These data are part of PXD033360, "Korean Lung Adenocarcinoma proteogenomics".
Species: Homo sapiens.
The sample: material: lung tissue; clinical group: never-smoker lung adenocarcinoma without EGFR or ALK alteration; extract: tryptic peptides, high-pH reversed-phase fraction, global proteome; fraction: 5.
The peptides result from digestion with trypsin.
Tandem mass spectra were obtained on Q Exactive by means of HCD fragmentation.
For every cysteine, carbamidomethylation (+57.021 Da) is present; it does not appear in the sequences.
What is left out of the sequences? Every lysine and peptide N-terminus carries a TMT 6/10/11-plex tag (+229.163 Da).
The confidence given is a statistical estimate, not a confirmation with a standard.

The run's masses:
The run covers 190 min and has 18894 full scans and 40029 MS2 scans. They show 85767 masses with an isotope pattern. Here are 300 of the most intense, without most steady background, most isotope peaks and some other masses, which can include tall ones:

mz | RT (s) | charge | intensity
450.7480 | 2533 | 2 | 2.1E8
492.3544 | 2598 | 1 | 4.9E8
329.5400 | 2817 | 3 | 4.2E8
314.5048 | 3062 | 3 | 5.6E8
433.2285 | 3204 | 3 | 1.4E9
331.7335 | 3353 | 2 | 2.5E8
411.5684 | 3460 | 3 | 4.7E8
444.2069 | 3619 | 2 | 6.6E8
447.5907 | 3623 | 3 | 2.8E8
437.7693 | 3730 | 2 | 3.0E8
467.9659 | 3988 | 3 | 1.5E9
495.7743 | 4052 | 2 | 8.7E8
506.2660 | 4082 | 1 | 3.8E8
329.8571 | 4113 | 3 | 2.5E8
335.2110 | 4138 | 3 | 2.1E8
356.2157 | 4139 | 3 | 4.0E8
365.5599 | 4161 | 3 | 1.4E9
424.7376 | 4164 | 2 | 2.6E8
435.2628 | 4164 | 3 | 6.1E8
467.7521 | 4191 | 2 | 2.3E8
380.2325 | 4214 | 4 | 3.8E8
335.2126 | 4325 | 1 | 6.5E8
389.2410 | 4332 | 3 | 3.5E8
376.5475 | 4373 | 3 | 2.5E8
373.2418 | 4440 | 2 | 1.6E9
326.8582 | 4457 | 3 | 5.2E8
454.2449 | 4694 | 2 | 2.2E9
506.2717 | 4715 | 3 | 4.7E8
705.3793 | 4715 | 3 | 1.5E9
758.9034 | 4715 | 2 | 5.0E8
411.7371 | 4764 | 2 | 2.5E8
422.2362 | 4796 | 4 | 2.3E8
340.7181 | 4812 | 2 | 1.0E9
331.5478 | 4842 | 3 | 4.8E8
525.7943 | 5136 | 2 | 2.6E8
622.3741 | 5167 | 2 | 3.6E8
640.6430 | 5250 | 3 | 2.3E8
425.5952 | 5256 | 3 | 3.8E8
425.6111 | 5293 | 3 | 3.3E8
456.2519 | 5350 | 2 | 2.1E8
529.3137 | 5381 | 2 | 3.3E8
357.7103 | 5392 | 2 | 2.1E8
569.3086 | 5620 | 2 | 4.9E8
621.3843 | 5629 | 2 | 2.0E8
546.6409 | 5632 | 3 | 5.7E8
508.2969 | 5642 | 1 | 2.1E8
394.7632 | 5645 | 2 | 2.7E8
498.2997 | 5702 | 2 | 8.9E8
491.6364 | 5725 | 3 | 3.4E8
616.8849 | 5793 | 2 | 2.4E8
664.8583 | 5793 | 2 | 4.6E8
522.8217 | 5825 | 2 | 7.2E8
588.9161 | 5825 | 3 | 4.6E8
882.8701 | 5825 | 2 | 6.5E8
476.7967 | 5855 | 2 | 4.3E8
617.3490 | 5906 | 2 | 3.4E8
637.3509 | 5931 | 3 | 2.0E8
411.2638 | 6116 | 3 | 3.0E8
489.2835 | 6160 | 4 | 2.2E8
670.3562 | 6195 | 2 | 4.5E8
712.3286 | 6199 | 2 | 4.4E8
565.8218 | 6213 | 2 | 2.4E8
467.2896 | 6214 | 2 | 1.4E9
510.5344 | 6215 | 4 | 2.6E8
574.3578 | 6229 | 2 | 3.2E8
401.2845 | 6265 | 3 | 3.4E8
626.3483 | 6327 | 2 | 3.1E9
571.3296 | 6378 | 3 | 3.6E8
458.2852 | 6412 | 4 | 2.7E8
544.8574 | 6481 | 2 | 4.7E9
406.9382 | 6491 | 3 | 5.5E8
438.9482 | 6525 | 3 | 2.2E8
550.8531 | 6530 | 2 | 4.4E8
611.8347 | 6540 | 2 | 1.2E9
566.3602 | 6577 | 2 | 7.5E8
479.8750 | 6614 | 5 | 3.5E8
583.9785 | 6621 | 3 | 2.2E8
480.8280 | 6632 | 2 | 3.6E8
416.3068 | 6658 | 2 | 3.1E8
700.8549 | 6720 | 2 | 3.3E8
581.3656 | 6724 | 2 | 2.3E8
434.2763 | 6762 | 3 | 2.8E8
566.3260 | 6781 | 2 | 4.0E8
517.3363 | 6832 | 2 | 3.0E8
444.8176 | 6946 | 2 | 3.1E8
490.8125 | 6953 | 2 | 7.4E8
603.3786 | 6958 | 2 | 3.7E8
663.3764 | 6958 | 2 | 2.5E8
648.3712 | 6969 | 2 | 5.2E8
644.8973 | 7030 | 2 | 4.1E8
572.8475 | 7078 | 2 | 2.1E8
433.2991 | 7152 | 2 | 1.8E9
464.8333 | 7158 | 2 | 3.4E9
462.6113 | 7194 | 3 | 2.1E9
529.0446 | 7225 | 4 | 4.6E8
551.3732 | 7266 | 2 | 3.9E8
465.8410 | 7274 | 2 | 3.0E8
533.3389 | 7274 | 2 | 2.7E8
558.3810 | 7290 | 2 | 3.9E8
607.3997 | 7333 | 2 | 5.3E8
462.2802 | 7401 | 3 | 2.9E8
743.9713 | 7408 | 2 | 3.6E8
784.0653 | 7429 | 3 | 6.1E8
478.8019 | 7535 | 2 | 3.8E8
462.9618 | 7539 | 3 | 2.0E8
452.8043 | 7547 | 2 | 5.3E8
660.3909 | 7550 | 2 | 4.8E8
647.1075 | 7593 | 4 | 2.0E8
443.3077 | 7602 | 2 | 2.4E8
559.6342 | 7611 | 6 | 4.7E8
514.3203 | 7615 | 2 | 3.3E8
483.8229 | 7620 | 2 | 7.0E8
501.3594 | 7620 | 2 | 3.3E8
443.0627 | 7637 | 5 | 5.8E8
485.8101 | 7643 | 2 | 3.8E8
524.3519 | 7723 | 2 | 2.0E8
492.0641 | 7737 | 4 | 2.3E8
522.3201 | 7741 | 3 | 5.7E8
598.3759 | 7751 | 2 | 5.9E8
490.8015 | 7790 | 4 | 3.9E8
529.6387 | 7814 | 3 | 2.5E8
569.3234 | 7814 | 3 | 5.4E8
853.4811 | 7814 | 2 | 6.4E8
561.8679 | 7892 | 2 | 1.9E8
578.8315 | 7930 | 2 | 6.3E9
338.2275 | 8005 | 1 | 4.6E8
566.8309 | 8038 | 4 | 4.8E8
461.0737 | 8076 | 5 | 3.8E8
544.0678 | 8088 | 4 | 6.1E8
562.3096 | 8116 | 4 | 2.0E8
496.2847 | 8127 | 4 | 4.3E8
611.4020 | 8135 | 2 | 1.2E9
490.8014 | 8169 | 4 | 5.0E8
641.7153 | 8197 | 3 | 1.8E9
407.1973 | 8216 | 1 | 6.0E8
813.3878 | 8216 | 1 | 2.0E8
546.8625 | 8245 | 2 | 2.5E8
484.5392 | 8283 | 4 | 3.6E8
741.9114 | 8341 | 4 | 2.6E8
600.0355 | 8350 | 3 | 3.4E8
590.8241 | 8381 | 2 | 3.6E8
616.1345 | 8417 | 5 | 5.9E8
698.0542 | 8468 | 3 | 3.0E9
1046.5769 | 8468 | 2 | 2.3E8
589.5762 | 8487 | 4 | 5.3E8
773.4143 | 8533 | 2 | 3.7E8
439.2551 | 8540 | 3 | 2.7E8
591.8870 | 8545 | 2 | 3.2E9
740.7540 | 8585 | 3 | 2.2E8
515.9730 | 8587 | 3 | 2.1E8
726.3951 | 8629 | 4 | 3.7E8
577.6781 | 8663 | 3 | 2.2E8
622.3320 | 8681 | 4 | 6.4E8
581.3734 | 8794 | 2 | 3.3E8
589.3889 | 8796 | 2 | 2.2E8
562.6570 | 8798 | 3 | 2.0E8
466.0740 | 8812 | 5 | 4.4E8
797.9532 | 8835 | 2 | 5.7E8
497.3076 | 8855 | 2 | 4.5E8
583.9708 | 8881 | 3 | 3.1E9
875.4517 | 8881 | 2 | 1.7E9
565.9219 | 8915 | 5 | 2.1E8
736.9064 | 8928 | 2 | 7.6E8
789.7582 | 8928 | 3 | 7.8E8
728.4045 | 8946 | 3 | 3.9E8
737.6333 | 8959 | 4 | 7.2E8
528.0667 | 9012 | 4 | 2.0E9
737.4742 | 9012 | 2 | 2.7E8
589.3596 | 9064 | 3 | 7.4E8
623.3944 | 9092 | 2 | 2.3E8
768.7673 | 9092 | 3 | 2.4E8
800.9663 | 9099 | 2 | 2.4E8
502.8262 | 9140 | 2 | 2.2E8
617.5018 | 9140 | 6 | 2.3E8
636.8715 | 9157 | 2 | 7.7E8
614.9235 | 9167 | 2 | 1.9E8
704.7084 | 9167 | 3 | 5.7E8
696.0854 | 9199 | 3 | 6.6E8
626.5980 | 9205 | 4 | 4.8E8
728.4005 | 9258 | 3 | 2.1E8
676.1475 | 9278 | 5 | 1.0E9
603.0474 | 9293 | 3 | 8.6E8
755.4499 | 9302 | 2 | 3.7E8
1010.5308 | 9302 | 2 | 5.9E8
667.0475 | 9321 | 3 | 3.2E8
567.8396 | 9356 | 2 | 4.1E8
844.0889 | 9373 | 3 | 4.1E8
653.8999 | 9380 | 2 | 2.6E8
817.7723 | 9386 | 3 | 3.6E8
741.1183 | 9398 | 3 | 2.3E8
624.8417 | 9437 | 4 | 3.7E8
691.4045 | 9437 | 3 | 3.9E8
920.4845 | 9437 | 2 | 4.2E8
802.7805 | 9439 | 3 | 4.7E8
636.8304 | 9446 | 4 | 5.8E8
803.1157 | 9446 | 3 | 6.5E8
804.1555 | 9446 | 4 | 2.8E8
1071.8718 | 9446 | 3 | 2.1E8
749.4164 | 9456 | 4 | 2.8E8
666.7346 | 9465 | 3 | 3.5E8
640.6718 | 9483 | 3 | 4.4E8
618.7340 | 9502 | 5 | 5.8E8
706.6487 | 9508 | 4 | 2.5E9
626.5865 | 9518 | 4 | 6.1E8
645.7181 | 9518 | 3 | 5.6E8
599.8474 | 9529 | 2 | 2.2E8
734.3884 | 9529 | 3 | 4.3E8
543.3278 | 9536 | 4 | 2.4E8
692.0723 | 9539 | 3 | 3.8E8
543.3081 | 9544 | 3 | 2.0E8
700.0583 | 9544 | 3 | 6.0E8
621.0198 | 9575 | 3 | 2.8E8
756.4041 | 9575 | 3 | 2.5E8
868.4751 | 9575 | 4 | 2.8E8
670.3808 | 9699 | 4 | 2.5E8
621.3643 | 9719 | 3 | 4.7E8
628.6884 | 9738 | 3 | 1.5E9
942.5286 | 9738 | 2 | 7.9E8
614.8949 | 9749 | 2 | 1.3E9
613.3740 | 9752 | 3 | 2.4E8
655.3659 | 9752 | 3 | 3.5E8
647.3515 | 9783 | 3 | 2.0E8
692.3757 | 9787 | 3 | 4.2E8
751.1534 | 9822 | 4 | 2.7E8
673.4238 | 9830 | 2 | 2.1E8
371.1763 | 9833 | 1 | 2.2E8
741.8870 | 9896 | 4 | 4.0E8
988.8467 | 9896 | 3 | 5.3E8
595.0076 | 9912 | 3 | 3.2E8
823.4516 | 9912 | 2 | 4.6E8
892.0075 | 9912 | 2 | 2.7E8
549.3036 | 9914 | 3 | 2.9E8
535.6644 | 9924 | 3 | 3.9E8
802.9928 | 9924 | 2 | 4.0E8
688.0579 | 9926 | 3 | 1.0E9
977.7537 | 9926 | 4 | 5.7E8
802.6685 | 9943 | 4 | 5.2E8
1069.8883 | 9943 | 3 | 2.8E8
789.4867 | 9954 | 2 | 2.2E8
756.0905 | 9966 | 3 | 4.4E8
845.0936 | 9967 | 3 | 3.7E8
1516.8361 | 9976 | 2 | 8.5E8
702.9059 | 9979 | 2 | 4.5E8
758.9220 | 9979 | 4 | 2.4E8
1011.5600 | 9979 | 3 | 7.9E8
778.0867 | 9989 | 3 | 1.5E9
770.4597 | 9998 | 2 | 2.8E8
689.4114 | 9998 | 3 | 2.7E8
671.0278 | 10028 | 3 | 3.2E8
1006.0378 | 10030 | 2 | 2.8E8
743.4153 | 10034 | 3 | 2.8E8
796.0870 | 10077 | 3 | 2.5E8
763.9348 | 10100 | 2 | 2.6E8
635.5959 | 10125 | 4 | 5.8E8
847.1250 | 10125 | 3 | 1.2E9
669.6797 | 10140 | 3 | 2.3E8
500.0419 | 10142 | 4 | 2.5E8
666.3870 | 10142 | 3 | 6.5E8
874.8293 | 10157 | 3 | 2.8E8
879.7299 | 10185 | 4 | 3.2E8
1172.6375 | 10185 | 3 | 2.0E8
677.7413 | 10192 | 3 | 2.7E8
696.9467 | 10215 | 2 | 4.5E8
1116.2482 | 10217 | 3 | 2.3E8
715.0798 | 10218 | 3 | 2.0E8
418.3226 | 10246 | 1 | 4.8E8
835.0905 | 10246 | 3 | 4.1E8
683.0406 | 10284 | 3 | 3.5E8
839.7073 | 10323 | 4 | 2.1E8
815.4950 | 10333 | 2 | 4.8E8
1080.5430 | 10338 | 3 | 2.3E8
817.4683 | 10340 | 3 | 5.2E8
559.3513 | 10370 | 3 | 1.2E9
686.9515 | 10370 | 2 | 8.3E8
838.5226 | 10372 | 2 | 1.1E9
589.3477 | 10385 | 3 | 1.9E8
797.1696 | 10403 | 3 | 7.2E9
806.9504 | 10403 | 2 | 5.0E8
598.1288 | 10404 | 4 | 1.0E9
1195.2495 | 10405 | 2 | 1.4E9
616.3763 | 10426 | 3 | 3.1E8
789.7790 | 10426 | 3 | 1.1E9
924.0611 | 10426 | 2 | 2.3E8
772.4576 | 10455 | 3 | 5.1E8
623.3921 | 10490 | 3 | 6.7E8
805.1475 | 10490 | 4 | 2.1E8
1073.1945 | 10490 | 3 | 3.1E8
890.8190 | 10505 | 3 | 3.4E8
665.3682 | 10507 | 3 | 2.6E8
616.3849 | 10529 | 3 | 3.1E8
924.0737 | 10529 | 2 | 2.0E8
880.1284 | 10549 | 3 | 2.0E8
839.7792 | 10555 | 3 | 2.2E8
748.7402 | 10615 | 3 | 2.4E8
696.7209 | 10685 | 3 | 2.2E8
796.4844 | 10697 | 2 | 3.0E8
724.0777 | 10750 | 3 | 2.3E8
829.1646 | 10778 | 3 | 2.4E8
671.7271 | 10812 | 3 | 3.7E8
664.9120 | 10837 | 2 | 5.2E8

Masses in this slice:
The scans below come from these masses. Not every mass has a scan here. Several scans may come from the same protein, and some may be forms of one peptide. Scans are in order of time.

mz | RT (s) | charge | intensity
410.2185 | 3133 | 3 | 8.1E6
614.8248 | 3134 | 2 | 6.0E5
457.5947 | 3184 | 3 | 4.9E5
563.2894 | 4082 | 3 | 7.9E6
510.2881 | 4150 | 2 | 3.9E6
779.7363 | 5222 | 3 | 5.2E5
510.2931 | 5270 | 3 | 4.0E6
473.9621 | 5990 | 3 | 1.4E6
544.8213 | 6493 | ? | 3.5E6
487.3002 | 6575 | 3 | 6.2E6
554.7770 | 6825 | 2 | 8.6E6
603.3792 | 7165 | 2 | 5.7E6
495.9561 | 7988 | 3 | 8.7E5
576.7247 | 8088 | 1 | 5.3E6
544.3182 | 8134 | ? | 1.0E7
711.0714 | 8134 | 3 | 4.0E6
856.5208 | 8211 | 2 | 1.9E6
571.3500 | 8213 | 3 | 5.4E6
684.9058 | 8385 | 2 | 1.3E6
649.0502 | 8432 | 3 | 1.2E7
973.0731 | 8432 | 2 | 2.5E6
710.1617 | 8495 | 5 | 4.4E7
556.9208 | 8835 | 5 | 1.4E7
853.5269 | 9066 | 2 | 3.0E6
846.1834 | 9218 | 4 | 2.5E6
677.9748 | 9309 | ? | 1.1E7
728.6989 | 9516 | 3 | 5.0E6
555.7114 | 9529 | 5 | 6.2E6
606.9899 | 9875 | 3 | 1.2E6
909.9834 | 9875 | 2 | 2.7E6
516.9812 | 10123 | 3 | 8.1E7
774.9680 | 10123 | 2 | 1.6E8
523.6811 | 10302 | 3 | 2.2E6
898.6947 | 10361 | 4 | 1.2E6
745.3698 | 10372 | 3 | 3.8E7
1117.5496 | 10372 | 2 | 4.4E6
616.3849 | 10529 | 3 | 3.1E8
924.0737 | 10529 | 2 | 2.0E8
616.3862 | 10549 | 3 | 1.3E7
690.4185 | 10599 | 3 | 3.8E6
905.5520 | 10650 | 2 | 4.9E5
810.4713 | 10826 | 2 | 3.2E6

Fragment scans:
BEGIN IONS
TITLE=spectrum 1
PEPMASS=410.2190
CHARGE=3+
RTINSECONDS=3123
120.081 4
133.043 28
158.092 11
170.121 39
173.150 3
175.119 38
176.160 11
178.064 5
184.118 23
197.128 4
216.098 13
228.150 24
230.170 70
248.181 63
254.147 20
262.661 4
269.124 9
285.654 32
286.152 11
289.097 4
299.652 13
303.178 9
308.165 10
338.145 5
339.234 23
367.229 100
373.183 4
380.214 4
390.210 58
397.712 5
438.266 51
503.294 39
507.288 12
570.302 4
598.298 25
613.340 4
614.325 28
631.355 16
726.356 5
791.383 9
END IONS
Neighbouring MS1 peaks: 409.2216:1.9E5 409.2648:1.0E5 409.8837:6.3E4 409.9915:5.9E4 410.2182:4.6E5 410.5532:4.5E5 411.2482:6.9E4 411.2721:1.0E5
Proposed peptide: HACQLSQR
Match confidence: confident
From: Pyridoxal-dependent decarboxylase domain-containing protein 1 (PDXDC1, Q6P996)
Explained peaks: 133.043 imm. C(cam); 158.092 y1-NH3; 175.119 y1; 184.118 b1++; 216.098 SQ internal; 230.170 tag ion; 286.152 y2-NH3; 289.097 CQ internal; 299.652 b3++; 303.178 y2; 339.234 a1; 367.229 b1; 373.183 y3-NH3; 390.210 y3; 438.266 b2; 503.294 y4; 570.302 a3; 598.298 b3; 613.340 y5-H2O; 614.325 y5-NH3; 631.355 y5; 726.356 b4; 791.383 y6

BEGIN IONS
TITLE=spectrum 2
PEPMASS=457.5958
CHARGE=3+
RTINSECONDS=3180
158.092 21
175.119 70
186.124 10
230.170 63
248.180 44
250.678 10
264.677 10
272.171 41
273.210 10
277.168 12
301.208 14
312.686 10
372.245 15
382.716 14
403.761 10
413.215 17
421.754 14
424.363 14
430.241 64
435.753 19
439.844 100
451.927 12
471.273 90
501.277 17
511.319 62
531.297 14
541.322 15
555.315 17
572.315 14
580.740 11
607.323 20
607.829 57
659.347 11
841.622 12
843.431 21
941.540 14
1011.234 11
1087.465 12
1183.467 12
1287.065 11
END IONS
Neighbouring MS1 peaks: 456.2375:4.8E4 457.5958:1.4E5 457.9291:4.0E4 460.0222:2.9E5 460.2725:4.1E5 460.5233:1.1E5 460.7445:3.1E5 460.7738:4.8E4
Proposed peptide: AARPSSAAPASR
Match confidence: confident
From: Coiled-coil domain-containing protein 120 (CCDC120, Q96HB5)
Explained peaks: 158.092 y1-NH3; 175.119 y1; 230.170 tag ion; 264.677 b3++; 273.210 a1; 301.208 b1; 372.245 b2; 413.215 y4-NH3; 430.241 y4; 435.753 b7++; 471.273 b8++; 501.277 y5; 511.319 b3-NH3; 555.315 b10++; 572.315 y6; 659.347 y7; 843.431 y9; 941.540 b8

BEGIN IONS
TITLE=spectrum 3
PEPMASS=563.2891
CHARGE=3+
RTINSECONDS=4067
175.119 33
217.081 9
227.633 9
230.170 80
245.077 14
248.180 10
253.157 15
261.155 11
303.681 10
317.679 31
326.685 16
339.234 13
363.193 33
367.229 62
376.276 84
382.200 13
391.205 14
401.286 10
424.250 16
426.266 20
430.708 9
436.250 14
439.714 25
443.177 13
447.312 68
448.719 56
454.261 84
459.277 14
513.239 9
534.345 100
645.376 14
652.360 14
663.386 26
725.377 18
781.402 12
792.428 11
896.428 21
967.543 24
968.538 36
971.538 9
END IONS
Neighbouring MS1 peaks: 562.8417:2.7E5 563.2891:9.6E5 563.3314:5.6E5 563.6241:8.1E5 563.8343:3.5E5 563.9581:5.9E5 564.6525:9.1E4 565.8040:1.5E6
Proposed peptide: HSPTEDEESAK
Match confidence: confident
From: Microtubule-associated protein 1B (MAP1B, P46821)
Explained peaks: 217.081 ES internal; 227.633 b2++; 230.170 tag ion; 245.077 ED internal; 317.679 b4-H2O++; 326.685 b4++; 339.234 a1; 367.229 b1; 376.276 y1; 382.200 b5-H2O++; 391.205 b5++; 426.266 a2; 436.250 b2-H2O; 439.714 b6-H2O++; 443.177 PTED internal; 447.312 y2; 448.719 b6++; 454.261 b2; 513.239 b7++; 534.345 y3; 645.376 y4-H2O; 652.360 b4; 663.386 y4; 781.402 b5; 792.428 y5; 896.428 b6

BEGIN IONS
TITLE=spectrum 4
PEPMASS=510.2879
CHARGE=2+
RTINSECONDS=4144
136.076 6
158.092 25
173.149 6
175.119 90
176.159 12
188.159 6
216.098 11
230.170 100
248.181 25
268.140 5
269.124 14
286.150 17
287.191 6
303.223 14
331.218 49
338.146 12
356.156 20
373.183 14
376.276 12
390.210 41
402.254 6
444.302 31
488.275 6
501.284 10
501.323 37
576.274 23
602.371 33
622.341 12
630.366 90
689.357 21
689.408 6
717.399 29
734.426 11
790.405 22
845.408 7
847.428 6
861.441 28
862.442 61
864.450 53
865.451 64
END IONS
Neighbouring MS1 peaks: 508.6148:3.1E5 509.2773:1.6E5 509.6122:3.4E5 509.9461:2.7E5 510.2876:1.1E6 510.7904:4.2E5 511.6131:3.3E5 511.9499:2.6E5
Proposed peptide: TLGESQR
Match confidence: confident
From: SLIT-ROBO Rho GTPase-activating protein 2 (SRGAP2, O75044)
Explained peaks: 158.092 y1-NH3; 175.119 y1; 216.098 SQ internal; 230.170 tag ion; 286.150 y2-NH3; 303.223 a1; 331.218 b1; 373.183 y3-NH3; 390.210 y3; 444.302 b2; 501.284 prec-H2O++; 501.323 b3; 576.274 y5; 602.371 a4; 630.366 b4; 689.357 y6; 689.408 a5; 717.399 b5

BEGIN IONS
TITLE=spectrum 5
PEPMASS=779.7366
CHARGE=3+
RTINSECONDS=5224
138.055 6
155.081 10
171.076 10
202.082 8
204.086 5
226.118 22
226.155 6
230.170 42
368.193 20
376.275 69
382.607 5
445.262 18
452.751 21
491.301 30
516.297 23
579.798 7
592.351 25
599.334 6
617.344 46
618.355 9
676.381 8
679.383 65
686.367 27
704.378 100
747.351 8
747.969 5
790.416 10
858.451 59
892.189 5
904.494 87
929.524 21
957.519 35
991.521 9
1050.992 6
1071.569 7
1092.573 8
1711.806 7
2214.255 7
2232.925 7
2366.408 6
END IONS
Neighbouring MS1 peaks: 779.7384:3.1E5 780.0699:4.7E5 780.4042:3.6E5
Proposed peptide: TNATSPGVNSSTSPQSTDK
Match confidence: confident
From: SLIT-ROBO Rho GTPase-activating protein 2 (SRGAP2, O75044)
Explained peaks: 155.081 PG internal; 202.082 NS internal; 226.118 PQ internal; 230.170 tag ion; 368.193 PGVN internal; 376.275 y1; 445.262 b2; 452.751 y6++; 491.301 y2; 516.297 b3; 592.351 y3; 599.334 b4-H2O; 617.344 b4; 676.381 a5; 679.383 y4; 686.367 b5-H2O; 704.378 b5; 790.416 y5-NH3; 858.451 b7; 904.494 y6; 929.524 a8; 957.519 b8; 991.521 y7; 1071.569 b9; 1092.573 y8

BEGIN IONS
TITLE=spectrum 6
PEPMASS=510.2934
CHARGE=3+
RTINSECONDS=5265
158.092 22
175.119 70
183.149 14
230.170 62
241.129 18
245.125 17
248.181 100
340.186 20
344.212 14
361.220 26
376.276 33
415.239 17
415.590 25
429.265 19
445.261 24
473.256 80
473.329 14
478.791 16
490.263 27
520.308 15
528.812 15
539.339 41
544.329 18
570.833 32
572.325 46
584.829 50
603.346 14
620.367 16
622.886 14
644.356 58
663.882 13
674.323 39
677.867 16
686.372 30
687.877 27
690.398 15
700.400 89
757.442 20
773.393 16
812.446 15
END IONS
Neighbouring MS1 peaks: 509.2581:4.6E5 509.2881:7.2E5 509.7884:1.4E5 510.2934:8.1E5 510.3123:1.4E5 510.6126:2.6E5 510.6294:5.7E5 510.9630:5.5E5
Proposed peptide: GGEVTRPLEVSR
Match confidence: confident
From: Sorting nexin-15 (SNX15, Q9NRS6)
Explained peaks: 158.092 y1-NH3; 175.119 y1; 230.170 tag ion; 245.125 y2-NH3; 340.186 PLE internal; 344.212 b2; 361.220 y3; 415.239 b6++; 445.261 a3; 473.256 b3; 490.263 y4; 520.308 b8++; 528.812 y9++; 544.329 a4; 572.325 b4; 584.829 b9++; 603.346 y5; 700.400 y6; 812.446 b6-NH3
Probable second peptide in the scan: QAASGLVGQENAR, 3+, precursor 510.61. Ions: 429.265 b2; 644.356 b5; 674.323 y6; 757.442 b6; 773.393 y7

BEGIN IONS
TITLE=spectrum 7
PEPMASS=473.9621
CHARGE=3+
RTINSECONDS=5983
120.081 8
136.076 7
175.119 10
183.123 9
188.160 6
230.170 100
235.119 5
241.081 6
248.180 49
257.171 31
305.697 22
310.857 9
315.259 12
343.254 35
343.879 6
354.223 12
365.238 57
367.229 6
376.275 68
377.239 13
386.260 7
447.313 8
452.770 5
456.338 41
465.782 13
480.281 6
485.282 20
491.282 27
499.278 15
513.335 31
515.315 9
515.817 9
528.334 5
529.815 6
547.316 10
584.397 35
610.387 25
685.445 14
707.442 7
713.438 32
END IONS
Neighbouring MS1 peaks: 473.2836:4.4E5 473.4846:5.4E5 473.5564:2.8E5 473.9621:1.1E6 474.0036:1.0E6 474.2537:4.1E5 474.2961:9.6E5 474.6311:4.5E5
Proposed peptide: IIQEPPHK
Match confidence: confident
From: Transcription elongation regulator 1 (TCERG1, O14776)
Explained peaks: 230.170 tag ion; 235.119 PH internal; 257.171 y2++; 305.697 y3++; 315.259 a1; 343.254 b1; 354.223 y4++; 376.275 y1; 456.338 b2; 513.335 y2; 584.397 b3; 610.387 y3; 685.445 a4; 707.442 y4; 713.438 b4

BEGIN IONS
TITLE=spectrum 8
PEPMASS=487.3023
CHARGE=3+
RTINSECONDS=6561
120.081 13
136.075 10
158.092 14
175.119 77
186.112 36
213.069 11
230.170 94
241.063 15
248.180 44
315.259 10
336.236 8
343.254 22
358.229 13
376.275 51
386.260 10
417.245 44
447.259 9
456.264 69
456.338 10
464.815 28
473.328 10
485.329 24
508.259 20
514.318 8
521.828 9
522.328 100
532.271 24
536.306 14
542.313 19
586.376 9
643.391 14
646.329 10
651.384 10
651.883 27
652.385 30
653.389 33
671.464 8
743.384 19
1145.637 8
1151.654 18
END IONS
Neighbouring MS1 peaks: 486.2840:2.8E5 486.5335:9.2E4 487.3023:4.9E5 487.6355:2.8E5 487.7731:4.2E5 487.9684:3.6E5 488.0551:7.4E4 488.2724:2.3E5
Proposed peptide: LIKDDIER
Match confidence: confident
From: Pyridoxal-dependent decarboxylase domain-containing protein 1 (PDXDC1, Q6P996) (or a close relative)
Explained peaks: 158.092 y1-NH3; 175.119 y1; 230.170 tag ion; 315.259 a1; 343.254 b1; 417.245 y3; 456.338 b2; 464.815 b4++; 522.328 b5++; 532.271 y4; 586.376 IKD internal; 643.391 b7++

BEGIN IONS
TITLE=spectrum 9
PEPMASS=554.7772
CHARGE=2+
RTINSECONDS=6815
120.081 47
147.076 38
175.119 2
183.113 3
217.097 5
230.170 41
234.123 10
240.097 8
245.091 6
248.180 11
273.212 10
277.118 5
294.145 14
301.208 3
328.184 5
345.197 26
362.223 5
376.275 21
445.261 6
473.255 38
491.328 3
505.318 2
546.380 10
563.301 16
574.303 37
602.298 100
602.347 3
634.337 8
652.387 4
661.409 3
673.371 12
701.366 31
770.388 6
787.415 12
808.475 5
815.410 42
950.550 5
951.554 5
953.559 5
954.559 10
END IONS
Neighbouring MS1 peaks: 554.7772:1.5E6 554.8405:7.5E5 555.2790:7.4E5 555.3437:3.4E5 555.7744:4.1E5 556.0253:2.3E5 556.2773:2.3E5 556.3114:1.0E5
Proposed peptide: DQEVNFQ
Match confidence: confident
From: Protein S100-A6 (S100A6, P06703)
Explained peaks: 120.081 imm. F; 147.076 y1; 230.170 tag ion; 277.118 y2-NH3; 294.145 y2; 345.197 b1; 445.261 a2; 473.255 b2; 574.303 a3; 602.298 b3; 673.371 a4; 701.366 b4; 787.415 a5; 815.410 b5

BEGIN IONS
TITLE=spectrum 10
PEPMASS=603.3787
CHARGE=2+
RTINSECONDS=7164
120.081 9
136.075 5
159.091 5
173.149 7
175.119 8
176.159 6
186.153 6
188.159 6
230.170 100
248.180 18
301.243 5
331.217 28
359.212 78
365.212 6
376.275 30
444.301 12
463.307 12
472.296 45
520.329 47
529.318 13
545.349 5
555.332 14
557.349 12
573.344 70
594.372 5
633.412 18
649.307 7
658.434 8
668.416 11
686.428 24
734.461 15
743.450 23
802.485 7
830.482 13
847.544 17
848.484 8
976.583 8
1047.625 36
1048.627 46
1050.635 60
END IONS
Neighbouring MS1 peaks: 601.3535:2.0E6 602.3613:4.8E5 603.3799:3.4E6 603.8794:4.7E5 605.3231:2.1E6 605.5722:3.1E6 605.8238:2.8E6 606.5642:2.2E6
Proposed peptide: ELTLGSK
Match confidence: possible
Not ruled out: ELTIGSK (unlikely)
From: Protein S100-A6 (S100A6, P06703) (or a close relative)
Explained peaks, assuming the first: 230.170 tag ion; 331.217 a1; 359.212 b1; 376.275 y1; 444.301 a2; 463.307 y2; 472.296 b2; 520.329 y3; 545.349 a3; 555.332 b3-H2O; 573.344 b3; 594.372 prec-H2O++; 633.412 y4; 658.434 a4; 668.416 b4-H2O; 686.428 b4; 734.461 y5; 743.450 b5; 802.485 a6; 830.482 b6; 847.544 y6

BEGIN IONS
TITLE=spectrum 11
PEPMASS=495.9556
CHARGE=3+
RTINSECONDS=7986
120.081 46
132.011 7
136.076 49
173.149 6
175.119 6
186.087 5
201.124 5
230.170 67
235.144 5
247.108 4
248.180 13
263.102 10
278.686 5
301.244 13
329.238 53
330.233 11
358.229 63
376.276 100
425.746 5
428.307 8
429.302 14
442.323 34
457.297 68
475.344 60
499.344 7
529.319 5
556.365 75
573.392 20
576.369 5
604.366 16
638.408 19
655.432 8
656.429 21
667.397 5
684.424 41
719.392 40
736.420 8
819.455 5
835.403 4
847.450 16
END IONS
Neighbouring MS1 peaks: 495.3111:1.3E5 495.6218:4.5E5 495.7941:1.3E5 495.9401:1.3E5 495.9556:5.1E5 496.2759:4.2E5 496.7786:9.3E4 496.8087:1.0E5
Proposed peptide: QVFDQYVK selected as M+1
Match confidence: confident
From: Transcription elongation regulator 1 (TCERG1, O14776)
Explained peaks: 120.081 imm. F; 136.076 imm. Y; 230.170 tag ion; 263.102 FD internal; 330.233 a1; 358.229 b1; 376.276 y1; 429.302 a2; 457.297 b2; 475.344 y2; 576.369 a3; 604.366 b3; 638.408 y3; 719.392 b4; 819.455 a5; 847.450 b5

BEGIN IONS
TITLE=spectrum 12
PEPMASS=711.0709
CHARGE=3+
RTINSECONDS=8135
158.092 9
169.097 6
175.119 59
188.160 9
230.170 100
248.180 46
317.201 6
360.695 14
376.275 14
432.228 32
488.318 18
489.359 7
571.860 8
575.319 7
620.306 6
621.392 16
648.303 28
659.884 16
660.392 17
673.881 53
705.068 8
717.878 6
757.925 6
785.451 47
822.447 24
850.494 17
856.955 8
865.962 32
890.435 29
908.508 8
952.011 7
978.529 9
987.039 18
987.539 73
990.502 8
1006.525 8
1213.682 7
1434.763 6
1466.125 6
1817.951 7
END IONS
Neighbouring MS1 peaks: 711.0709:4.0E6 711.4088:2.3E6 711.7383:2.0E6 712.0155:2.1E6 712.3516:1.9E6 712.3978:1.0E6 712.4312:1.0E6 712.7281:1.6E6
Proposed peptide: SDSELEVKPAESLLR
Match confidence: confident
From: Phosphatidate phosphatase LPIN2 (LPIN2, Q92539)
Explained peaks: 158.092 y1-NH3; 169.097 PA internal; 175.119 y1; 230.170 tag ion; 317.201 b1; 432.228 b2; 488.318 y4; 571.860 y8++; 620.306 a4; 621.392 y9++; 648.303 b4; 673.881 b8++; 705.068 prec-H2O+++; 757.925 b10++; 785.451 y7; 822.447 b11++; 850.494 y13++; 856.955 b12-H2O++; 865.962 b12++; 890.435 b6

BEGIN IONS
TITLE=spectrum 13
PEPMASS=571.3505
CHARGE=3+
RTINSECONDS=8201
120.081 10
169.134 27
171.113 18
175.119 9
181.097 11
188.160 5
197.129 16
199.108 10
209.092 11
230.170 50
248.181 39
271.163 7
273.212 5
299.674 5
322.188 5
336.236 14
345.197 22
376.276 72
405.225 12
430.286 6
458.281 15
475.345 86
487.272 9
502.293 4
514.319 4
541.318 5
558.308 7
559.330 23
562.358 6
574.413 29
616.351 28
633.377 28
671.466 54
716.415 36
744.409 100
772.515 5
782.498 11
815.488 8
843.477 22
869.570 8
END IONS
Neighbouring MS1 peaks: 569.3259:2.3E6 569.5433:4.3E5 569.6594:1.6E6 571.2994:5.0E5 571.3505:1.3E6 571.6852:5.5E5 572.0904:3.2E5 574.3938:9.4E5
Proposed peptide: DLTGQVPTPVVK
Match confidence: confident
From: Microtubule-associated protein 1B (MAP1B, P46821)
Explained peaks: 169.134 VP-CO internal; 171.113 PT-CO internal; 181.097 PT-H2O internal; 197.129 VP internal; 199.108 PT internal; 230.170 tag ion; 336.236 y4++; 345.197 b1; 376.276 y1; 430.286 a2; 458.281 b2; 475.345 y2; 541.318 b3-H2O; 559.330 b3; 574.413 y3; 616.351 b4; 671.466 y4; 716.415 a5; 744.409 b5; 772.515 y5; 815.488 a6; 843.477 b6; 869.570 y6

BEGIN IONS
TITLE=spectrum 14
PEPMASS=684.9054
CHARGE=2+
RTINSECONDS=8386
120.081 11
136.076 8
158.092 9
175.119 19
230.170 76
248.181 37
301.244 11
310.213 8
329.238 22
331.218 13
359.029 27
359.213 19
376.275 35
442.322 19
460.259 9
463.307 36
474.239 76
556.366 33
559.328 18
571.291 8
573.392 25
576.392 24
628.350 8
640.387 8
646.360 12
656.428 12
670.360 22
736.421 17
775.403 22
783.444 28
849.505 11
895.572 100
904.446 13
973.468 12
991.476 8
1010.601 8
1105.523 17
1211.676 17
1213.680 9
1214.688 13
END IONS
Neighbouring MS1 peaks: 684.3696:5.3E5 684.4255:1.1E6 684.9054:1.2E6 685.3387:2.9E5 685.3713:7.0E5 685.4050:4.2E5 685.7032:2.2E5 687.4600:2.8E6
Proposed peptide: EDPVLLQGIR
Match confidence: confident
From: Lysine-specific demethylase 3B (KDM3B, Q7LBC6)
Explained peaks: 158.092 y1-NH3; 175.119 y1; 230.170 tag ion; 310.213 PVL internal; 331.218 a1; 359.213 b1; 474.239 b2; 571.291 b3; 670.360 b4; 783.444 b5; 895.572 y8; 1010.601 y9
Probable second peptide in the scan: ETVSEESNVLCLSK, 3+, precursor 685.04. Ions: 376.275 y1; 460.259 b2; 463.307 y2; 559.328 b3; 576.392 y3; 646.360 b4; 736.421 y4; 775.403 b5; 849.505 y5; 904.446 b6; 991.476 b7; 1105.523 b8

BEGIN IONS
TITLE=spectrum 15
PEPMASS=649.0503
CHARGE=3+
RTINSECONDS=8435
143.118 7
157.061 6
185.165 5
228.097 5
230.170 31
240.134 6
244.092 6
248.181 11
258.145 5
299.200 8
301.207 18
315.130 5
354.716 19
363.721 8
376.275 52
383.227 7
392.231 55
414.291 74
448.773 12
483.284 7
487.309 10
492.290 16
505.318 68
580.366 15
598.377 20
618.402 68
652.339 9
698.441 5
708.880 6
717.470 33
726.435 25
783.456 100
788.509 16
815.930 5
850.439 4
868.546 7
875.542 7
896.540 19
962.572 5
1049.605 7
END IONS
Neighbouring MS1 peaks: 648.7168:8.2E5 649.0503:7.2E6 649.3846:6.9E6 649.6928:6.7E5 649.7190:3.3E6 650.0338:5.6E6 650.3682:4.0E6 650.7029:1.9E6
Proposed peptide: ALPSQGLSSSAVLEK
Match confidence: confident
From: Sphingosine-1-phosphate lyase 1 (SGPL1, O95470)
Explained peaks: 230.170 tag ion; 240.134 GLS-H2O internal; 258.145 GLS internal; 301.207 b1; 376.275 y1; 414.291 b2; 487.309 y2-H2O; 505.318 y2; 580.366 b4-H2O; 598.377 b4; 618.402 y3; 698.441 a5; 717.470 y4; 726.435 b5; 783.456 b6; 788.509 y5; 868.546 a7; 875.542 y6; 896.540 b7; 962.572 y7; 1049.605 y8

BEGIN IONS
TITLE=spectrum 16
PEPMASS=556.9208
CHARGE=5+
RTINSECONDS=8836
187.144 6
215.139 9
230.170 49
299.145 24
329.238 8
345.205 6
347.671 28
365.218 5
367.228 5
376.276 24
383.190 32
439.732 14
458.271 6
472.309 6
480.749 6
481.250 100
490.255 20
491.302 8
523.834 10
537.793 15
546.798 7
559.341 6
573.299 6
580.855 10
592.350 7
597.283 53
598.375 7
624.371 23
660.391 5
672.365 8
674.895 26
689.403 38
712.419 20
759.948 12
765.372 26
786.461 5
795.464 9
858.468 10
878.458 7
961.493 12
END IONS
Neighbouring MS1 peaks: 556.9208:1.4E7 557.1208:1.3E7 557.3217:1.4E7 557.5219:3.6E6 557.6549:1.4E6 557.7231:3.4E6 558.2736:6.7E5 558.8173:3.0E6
Proposed peptide: HDDPALTLVAGLTSNKPTDK
Match confidence: confident
From: Pyridoxal-dependent decarboxylase domain-containing protein 1 (PDXDC1, Q6P996)
Explained peaks: 187.144 LT-CO internal; 215.139 LT internal; 230.170 tag ion; 299.145 b3++; 345.205 y4++; 347.671 b4++; 367.228 b1; 376.276 y1; 383.190 b5++; 439.732 b6++; 472.309 NK internal; 481.250 b7-H2O++; 490.255 b7++; 491.302 y2; 523.834 y5++; 537.793 b8-H2O++; 546.798 b8++; 559.341 SNK internal; 580.855 y6++; 592.350 y3; 597.283 b3; 624.371 y7++; 660.391 TSNK internal; 674.895 y8++; 689.403 y4; 759.948 y10++; 765.372 b5; 786.461 y11-H2O++; 795.464 y11++; 878.458 b6; 961.493 b7-H2O

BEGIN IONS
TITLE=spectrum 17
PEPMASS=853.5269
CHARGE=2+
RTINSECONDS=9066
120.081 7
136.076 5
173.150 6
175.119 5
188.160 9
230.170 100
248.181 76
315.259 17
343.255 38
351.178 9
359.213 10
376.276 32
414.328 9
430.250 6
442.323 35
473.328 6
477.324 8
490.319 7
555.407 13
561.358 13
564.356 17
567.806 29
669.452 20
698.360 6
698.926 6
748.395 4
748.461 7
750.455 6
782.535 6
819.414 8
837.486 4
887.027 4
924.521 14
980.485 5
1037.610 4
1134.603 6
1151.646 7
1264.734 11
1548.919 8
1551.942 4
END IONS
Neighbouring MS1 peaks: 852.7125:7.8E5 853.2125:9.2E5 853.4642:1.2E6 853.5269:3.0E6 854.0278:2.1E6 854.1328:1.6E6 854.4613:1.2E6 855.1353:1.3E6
Proposed peptide: LVINLSSSVSTK
Match confidence: confident
From: Rapamycin-insensitive companion of mTOR (RICTOR, Q6R327)
Explained peaks: 230.170 tag ion; 315.259 a1; 343.255 b1; 376.276 y1; 414.328 a2; 442.323 b2; 477.324 y2; 555.407 b3; 564.356 y3; 669.452 b4; 750.455 y5; 782.535 b5; 837.486 y6; 924.521 y7; 1037.610 y8; 1151.646 y9; 1264.734 y10

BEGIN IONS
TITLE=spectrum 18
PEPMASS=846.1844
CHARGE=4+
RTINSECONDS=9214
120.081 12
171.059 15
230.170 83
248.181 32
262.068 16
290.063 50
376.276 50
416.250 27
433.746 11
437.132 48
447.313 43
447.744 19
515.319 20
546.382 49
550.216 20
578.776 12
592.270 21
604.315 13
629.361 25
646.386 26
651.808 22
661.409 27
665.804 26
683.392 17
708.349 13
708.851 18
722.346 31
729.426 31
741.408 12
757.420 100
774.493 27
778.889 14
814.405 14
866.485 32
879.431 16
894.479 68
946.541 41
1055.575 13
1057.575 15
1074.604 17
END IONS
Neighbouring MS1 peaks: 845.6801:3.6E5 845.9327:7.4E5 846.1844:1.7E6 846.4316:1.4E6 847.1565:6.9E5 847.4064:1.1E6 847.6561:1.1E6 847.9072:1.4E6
Proposed peptide: unassigned

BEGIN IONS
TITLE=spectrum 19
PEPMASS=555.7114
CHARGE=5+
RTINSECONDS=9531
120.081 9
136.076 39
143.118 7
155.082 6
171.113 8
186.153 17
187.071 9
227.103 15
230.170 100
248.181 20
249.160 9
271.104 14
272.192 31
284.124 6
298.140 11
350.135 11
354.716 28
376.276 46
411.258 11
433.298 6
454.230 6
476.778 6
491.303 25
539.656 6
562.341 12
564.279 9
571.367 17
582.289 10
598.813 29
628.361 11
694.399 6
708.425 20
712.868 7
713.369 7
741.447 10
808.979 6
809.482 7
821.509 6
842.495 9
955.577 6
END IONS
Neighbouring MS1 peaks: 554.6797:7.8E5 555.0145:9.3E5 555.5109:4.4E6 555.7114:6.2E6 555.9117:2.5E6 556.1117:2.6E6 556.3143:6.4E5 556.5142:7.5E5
Proposed peptide: LGGPEAGLGEYLFERLTLKHD selected as M+1
Match confidence: probable
From: Ferritin light chain (FTL, P02792)
Explained peaks: 120.081 imm. F; 136.076 imm. Y; 230.170 tag ion; 271.104 y2; 628.361 y3; 694.399 y9++; 741.447 y4; 842.495 y5; 955.577 y6

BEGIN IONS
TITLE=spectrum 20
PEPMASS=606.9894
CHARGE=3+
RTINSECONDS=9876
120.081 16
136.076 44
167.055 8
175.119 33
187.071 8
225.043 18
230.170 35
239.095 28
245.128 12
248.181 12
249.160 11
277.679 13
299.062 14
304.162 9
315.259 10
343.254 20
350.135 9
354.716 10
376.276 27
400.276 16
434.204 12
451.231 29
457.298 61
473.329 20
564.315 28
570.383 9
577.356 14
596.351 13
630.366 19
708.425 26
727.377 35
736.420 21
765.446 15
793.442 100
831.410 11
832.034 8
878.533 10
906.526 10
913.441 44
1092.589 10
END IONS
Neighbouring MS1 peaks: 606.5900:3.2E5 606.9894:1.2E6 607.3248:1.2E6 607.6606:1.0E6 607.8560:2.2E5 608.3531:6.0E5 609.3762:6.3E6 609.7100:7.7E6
Proposed peptide: LGGPE[Dehydrated]AGLGEYLFER
Match confidence: probable
From: Ferritin light chain (FTL, P02792)
Explained peaks: 120.081 imm. F; 136.076 imm. Y; 175.119 y1; 187.071 GE internal; 230.170 tag ion; 304.162 y2; 315.259 a1; 343.254 b1; 350.135 GEY internal; 400.276 b2; 434.204 y3-NH3; 451.231 y3; 457.298 b3; 564.315 y4; 708.425 a6; 727.377 y5; 736.420 b6; 765.446 a7; 793.442 b7; 878.533 a8; 906.526 b8; 913.441 y7; 1092.589 b10

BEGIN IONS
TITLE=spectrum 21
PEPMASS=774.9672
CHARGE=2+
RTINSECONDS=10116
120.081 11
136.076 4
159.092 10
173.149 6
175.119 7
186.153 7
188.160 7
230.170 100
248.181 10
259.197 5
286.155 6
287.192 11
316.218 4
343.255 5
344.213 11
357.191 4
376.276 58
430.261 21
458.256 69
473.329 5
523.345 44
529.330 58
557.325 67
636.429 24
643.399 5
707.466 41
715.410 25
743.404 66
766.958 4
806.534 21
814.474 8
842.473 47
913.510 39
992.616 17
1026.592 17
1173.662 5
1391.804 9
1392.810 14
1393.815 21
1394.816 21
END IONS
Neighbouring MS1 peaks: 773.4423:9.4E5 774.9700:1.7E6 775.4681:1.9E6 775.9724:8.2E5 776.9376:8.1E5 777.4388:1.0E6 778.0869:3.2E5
Proposed peptide: GGNVWVALFK
Match confidence: confident
From: Collagen alpha-1(VIII) chain (COL8A1, P27658)
Explained peaks: 120.081 imm. F; 159.092 imm. W; 230.170 tag ion; 259.197 a1; 286.155 VW internal; 287.192 b1; 316.218 a2; 344.213 b2; 357.191 WVA internal; 376.276 y1; 430.261 a3; 458.256 b3; 523.345 y2; 529.330 a4; 557.325 b4; 636.429 y3; 707.466 y4; 715.410 a5; 743.404 b5; 806.534 y5; 814.474 a6; 842.473 b6; 913.510 b7; 992.616 y6; 1026.592 b8; 1173.662 b9

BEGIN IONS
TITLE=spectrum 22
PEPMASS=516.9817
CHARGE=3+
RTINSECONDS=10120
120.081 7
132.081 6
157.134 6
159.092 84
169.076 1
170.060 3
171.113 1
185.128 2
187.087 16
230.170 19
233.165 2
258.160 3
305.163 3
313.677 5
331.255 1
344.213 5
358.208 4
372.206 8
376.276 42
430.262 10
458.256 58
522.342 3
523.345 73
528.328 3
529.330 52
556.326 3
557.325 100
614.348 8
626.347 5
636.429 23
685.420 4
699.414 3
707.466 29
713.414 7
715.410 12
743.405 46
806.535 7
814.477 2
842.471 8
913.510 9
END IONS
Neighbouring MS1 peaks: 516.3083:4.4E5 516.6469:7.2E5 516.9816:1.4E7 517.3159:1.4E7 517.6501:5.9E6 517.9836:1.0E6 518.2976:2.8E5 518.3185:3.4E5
The same neutral mass as scan 21, at another charge and at about the same time. Shared peaks include scan 21's b5, b6, b7, y1, y2, y3, y4 and y5.
Proposed peptide: GGNVWVALFK
Match confidence: confident
From: Collagen alpha-1(VIII) chain (COL8A1, P27658)
Explained peaks: 120.081 imm. F; 157.134 AL-CO internal; 159.092 imm. W; 171.113 VA internal; 185.128 AL internal; 230.170 tag ion; 344.213 b2; 376.276 y1; 430.262 a3; 458.256 b3; 523.345 y2; 529.330 a4; 557.325 b4; 636.429 y3; 707.466 y4; 715.410 a5; 743.405 b5; 806.535 y5; 814.477 a6; 842.471 b6; 913.510 b7

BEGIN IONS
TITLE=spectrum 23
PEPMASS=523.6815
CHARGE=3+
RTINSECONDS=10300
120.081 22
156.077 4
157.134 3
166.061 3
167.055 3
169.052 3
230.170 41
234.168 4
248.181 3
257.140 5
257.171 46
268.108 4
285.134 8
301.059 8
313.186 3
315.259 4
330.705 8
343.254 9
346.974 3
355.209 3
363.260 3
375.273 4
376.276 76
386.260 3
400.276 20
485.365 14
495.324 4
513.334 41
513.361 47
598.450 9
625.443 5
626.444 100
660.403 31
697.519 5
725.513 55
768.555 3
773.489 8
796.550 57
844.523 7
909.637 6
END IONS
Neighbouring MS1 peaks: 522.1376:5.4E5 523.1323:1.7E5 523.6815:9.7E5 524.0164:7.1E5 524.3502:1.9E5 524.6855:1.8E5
Proposed peptide: IGLLVAIFHK
Match confidence: confident
From: Protein S100-A6 (S100A6, P06703)
Explained peaks: 120.081 imm. F; 230.170 tag ion; 257.140 FH-CO internal; 257.171 y2++; 285.134 FH internal; 315.259 a1; 330.705 y3++; 343.254 b1; 376.276 y1; 400.276 b2; 485.365 a3; 495.324 y2-H2O; 513.334 y2; 513.361 b3; 598.450 a4; 626.444 b4; 660.403 y3; 697.519 a5; 725.513 b5; 768.555 a6; 773.489 y4; 796.550 b6; 844.523 y5; 909.637 b7

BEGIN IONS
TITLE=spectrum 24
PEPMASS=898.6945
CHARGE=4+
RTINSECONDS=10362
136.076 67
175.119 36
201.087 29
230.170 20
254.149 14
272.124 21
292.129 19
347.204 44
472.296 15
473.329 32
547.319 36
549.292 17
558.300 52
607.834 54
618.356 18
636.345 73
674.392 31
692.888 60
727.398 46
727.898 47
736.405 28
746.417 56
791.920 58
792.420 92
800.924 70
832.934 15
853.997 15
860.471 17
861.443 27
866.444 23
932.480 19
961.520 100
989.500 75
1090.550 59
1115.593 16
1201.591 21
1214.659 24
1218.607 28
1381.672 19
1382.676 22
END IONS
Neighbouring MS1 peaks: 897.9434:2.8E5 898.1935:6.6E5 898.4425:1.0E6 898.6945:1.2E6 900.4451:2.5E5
Proposed peptide: LETTWM[Oxidation]TAVGLSEMAAEAAYQTGADQASITAR selected as M+2
Match confidence: likely
Not ruled out: LETTWMTAVGLSEM[Oxidation]AAEAAYQTGADQASITAR selected as M+2 (unlikely)
From: Diablo IAP-binding mitochondrial protein (DIABLO, Q9NR28)
Explained peaks, assuming the first: 136.076 imm. Y; 175.119 y1; 230.170 tag ion; 272.124 AAE internal; 347.204 y3; 472.296 b2; 547.319 y5; 618.356 y6; 674.392 b4; 746.417 y7; 860.471 b5; 861.443 y8; 932.480 y9; 989.500 y10; 1090.550 y11; 1115.593 b8-CH4SO; 1201.591 y12-NH3; 1214.659 b9-CH4SO; 1218.607 y12; 1381.672 y13; 1382.676 y13 isotope

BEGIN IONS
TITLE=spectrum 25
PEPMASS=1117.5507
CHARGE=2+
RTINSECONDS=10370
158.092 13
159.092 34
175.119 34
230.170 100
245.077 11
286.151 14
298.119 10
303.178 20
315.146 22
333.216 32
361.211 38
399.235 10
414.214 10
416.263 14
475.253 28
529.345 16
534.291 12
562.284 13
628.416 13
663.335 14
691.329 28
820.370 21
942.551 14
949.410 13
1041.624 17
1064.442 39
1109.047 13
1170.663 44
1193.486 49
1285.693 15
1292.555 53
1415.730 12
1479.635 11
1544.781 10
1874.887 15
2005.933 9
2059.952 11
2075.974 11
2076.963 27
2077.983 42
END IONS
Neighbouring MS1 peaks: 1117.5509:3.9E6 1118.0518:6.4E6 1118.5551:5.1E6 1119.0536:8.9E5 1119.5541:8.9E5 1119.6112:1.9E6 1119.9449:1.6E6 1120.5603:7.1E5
Proposed peptide: MNSEEEDEVWQVIIGAR
Match confidence: confident
From: Diablo IAP-binding mitochondrial protein (DIABLO, Q9NR28)
Explained peaks: 158.092 y1-NH3; 159.092 imm. W; 175.119 y1; 230.170 tag ion; 245.077 ED internal; 286.151 y3-NH3; 303.178 y3; 315.146 WQ internal; 333.216 a1; 361.211 b1; 399.235 y4-NH3; 414.214 VWQ internal; 416.263 y4; 475.253 b2; 529.345 y5; 534.291 a3; 562.284 b3; 628.416 y6; 663.335 a4; 691.329 b4; 820.370 b5; 942.551 y8; 949.410 b6; 1041.624 y9; 1064.442 b7; 1109.047 prec-NH3++; 1170.663 y10; 1193.486 b8; 1285.693 y11; 1292.555 b9

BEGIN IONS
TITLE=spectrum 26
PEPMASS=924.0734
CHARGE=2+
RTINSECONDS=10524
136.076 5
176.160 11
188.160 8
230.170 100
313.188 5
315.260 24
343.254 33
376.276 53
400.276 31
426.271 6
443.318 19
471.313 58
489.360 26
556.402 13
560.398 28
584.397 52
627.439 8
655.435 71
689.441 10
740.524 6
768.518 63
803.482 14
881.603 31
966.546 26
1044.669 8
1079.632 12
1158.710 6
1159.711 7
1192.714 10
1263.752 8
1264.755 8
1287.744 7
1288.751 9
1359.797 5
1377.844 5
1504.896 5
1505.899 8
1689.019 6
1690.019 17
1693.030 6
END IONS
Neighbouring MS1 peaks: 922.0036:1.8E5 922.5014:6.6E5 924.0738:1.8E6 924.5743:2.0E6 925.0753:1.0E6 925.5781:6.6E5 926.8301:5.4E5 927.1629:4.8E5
Proposed peptide: LGALALIYNEALK
Match confidence: confident
From: Protein S100-A6 (S100A6, P06703)
Explained peaks: 136.076 imm. Y; 230.170 tag ion; 313.188 GALA internal; 315.260 a1; 343.254 b1; 376.276 y1; 400.276 b2; 443.318 a3; 471.313 b3; 489.360 y2; 556.402 a4; 560.398 y3; 584.397 b4; 627.439 a5; 655.435 b5; 689.441 y4; 740.524 a6; 768.518 b6; 803.482 y5; 881.603 b7; 966.546 y6; 1044.669 b8; 1079.632 y7; 1158.710 b9; 1159.711 b9 isotope; 1192.714 y8; 1263.752 y9; 1264.755 y9 isotope; 1287.744 b10; 1288.751 b10 isotope; 1359.797 y10-NH3; 1504.896 y12; 1505.899 y12 isotope

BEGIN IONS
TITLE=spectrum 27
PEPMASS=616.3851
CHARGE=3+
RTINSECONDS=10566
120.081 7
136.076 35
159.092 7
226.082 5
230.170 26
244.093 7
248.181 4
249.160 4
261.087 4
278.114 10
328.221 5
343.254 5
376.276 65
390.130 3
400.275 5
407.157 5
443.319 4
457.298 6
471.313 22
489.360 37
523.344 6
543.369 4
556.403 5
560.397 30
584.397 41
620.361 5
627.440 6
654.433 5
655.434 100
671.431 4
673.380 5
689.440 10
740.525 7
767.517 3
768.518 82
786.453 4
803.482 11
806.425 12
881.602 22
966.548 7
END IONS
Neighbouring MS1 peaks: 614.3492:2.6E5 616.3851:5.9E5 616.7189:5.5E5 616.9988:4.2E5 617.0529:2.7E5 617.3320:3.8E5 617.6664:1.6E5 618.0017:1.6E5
Same neutral mass as scan 26, in a different charge state. Shared peaks include scan 26's b6, b7, y1, y2, y3, y4, y5 and y6.
Proposed peptide: LGALALIYNEALK
Match confidence: confident
From: Protein S100-A6 (S100A6, P06703)
Explained peaks: 136.076 imm. Y; 226.082 NE-H2O internal; 230.170 tag ion; 244.093 NE internal; 278.114 YN internal; 343.254 b1; 376.276 y1; 400.275 b2; 407.157 YNE internal; 443.319 a3; 471.313 b3; 489.360 y2; 543.369 y3-NH3; 556.403 a4; 560.397 y3; 584.397 b4; 627.440 a5; 655.434 b5; 671.431 y4-H2O; 689.440 y4; 740.525 a6; 768.518 b6; 786.453 y5-NH3; 803.482 y5; 881.602 b7; 966.548 y6

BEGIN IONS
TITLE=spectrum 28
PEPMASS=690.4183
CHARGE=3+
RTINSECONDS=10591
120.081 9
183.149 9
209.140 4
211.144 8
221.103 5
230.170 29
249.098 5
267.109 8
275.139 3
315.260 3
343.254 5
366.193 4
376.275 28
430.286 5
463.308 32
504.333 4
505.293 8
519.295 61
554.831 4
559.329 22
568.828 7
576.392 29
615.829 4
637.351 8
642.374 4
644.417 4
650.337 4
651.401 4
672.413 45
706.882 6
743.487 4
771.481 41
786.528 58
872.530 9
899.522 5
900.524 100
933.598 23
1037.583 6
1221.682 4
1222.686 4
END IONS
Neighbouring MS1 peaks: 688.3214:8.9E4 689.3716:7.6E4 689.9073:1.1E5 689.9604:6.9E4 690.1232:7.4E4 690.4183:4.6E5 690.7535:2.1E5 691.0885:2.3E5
Proposed peptide: LSELVEHVFPLLSK
Match confidence: confident
From: Phosphatidate phosphatase LPIN2 (LPIN2, Q92539)
Explained peaks: 120.081 imm. F; 183.149 PL-CO internal; 211.144 PL internal; 230.170 tag ion; 249.098 EH-H2O internal; 267.109 EH internal; 315.260 a1; 343.254 b1; 376.275 y1; 430.286 b2; 463.308 y2; 519.295 b7++; 559.329 b3; 568.828 b8++; 576.392 y3; 644.417 a4; 672.413 b4; 743.487 a5; 771.481 b5; 786.528 y5; 872.530 a6; 900.524 b6; 933.598 y6; 1037.583 b7

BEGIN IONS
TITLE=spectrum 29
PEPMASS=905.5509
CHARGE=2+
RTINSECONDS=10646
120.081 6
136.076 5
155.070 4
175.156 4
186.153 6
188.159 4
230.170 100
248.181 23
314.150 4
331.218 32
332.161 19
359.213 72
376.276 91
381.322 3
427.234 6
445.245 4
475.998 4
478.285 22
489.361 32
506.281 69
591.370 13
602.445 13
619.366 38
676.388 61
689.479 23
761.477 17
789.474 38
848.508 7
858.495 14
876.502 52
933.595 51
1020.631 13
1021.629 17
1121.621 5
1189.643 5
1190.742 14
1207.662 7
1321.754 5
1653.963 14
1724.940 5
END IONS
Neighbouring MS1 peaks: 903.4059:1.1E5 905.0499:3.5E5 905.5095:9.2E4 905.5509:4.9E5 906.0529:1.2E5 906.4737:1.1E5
Proposed peptide: EFLGLSPFSLIK selected as M+1
Match confidence: confident
From: HAUS augmin-like complex subunit 6 (HAUS6, Q7Z4H7)
Explained peaks: 120.081 imm. F; 230.170 tag ion; 314.150 SPF-H2O internal; 331.218 a1; 332.161 SPF internal; 359.213 b1; 376.276 y1; 445.245 LSPF internal; 478.285 a2; 489.361 y2; 506.281 b2; 591.370 a3; 602.445 y3; 619.366 b3; 676.388 b4; 689.479 y4; 761.477 a5; 789.474 b5; 848.508 a6; 858.495 b6-H2O; 876.502 b6; 933.595 y6; 1020.631 y7; 1021.629 y7 isotope; 1189.643 b9-H2O; 1190.742 y9; 1207.662 b9

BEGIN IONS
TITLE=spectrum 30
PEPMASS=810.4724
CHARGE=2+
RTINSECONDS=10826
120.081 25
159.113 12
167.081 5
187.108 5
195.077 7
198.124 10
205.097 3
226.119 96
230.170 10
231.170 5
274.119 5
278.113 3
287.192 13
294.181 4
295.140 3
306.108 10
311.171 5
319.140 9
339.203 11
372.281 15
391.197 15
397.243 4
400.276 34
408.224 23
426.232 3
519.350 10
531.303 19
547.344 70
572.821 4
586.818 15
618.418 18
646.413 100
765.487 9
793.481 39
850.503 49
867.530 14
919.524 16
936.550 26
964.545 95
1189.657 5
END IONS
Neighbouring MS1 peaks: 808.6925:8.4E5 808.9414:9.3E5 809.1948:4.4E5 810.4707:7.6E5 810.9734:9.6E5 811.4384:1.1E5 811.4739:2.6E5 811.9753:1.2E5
Proposed peptide: GIFVFGNPQLSVI
Match confidence: confident
From: Sphingosine-1-phosphate lyase 1 (SGPL1, O95470)
Explained peaks: 120.081 imm. F; 159.113 SV-CO internal; 187.108 SV internal; 198.124 PQ-CO internal; 205.097 FG internal; 226.119 PQ internal; 230.170 tag ion; 231.170 y2; 287.192 b1; 319.140 FGN internal; 339.203 PQL internal; 372.281 a2; 400.276 b2; 426.232 PQLS internal; 519.350 a3; 547.344 b3; 618.418 a4; 646.413 b4; 765.487 a5; 793.481 b5; 850.503 b6; 936.550 a7; 964.545 b7; 1189.657 b9

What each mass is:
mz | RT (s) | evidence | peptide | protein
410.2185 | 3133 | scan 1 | HACQLSQR | PDXDC1
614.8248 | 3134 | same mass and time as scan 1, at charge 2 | HACQLSQR | PDXDC1
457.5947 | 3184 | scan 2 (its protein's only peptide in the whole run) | AARPSSAAPASR | CCDC120 (rests on one peptide)
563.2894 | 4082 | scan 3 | HSPTEDEESAK | MAP1B
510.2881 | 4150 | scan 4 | TLGESQR | SRGAP2
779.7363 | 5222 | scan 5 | TNATSPGVNSSTSPQSTDK | SRGAP2
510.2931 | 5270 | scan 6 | GGEVTRPLEVSR | SNX15
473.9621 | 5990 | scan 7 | IIQEPPHK | TCERG1
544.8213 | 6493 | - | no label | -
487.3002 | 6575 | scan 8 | LIKDDIER | PDXDC1 (or a close relative)
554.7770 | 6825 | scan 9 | DQEVNFQ | S100A6
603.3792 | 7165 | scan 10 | ELTLGSK (I or L uncertain) | S100A6 (or a close relative)
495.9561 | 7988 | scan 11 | QVFDQYVK selected as M+1 | TCERG1
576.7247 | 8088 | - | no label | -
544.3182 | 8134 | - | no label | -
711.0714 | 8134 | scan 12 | SDSELEVKPAESLLR | LPIN2
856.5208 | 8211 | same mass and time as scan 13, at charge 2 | DLTGQVPTPVVK | MAP1B
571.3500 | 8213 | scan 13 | DLTGQVPTPVVK | MAP1B
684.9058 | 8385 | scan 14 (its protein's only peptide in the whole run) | EDPVLLQGIR | KDM3B (rests on one peptide)
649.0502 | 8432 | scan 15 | ALPSQGLSSSAVLEK | SGPL1
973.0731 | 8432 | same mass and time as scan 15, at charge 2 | ALPSQGLSSSAVLEK | SGPL1
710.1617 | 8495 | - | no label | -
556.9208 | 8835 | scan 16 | HDDPALTLVAGLTSNKPTDK | PDXDC1
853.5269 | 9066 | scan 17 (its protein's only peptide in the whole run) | LVINLSSSVSTK | RICTOR (rests on one peptide)
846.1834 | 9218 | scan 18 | no label | -
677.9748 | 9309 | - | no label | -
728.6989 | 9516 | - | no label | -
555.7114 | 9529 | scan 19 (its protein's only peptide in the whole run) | LGGPEAGLGEYLFERLTLKHD selected as M+1 | FTL (rests on one peptide)
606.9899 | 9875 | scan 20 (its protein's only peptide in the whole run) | LGGPE[Dehydrated]AGLGEYLFER | FTL (rests on one peptide)
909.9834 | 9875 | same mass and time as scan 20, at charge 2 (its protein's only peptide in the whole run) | LGGPE[Dehydrated]AGLGEYLFER | FTL (rests on one peptide)
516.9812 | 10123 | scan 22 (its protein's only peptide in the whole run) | GGNVWVALFK | COL8A1 (rests on one peptide)
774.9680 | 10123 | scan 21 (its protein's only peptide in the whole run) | GGNVWVALFK | COL8A1 (rests on one peptide)
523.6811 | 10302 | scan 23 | IGLLVAIFHK | S100A6
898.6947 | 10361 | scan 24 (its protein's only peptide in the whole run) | LETTWM[Oxidation]TAVGLSEMAAEAAYQTGADQASITAR selected as M+2 (site uncertain) | DIABLO (rests on one peptide)
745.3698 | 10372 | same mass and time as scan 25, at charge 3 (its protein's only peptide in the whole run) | MNSEEEDEVWQVIIGAR | DIABLO (rests on one peptide)
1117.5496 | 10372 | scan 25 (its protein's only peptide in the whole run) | MNSEEEDEVWQVIIGAR | DIABLO (rests on one peptide)
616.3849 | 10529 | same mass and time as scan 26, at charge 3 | LGALALIYNEALK | S100A6
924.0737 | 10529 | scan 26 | LGALALIYNEALK | S100A6
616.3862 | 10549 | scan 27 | LGALALIYNEALK | S100A6
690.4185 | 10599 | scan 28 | LSELVEHVFPLLSK | LPIN2
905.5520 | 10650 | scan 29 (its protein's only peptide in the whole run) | EFLGLSPFSLIK selected as M+1 | HAUS6 (rests on one peptide)
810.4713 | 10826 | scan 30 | GIFVFGNPQLSVI | SGPL1

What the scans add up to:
- Scans 1, 8 and 16: 3 peptides of Pyridoxal-dependent decarboxylase domain-containing protein 1 (PDXDC1, Q6P996). These scans cover residues 224-231, 316-335 and 359-366 of its 788 residues. 1 of the peptides could also come from a close relative.
- Scans 3 and 13: 2 peptides of Microtubule-associated protein 1B (MAP1B, P46821). These scans cover residues 520-531 and 969-979 of its 2468 residues.
- Scans 4 and 5: 2 peptides of SLIT-ROBO Rho GTPase-activating protein 2 (SRGAP2, O75044). These scans cover residues 477-483 and 1049-1067 of its 1071 residues.
- Scans 7 and 11: 2 peptides of Transcription elongation regulator 1 (TCERG1, O14776). These scans cover residues 571-578 and 704-711 of its 1098 residues.
- Scans 9, 10, 23, 26 and 27: 4 peptides of Protein S100-A6 (S100A6, P06703). These scans cover residues 9-18, 41-47, 65-71 and 77-89 of its 90 residues. 1 of the peptides could also come from a close relative.
- Scans 12 and 28: 2 peptides of Phosphatidate phosphatase LPIN2 (LPIN2, Q92539). These scans cover residues 243-257 and 853-866 of its 896 residues.
- Scans 15 and 30: 2 peptides of Sphingosine-1-phosphate lyase 1 (SGPL1, O95470). These scans cover residues 115-129 and 439-451 of its 568 residues.
- Scans 19 and 20: 2 peptides of Ferritin light chain (FTL, P02792). These scans cover residues 155-175 of its 175 residues.
- Scans 24 and 25: 2 peptides of Diablo IAP-binding mitochondrial protein (DIABLO, Q9NR28). These scans cover residues 124-140 and 153-184 of its 239 residues.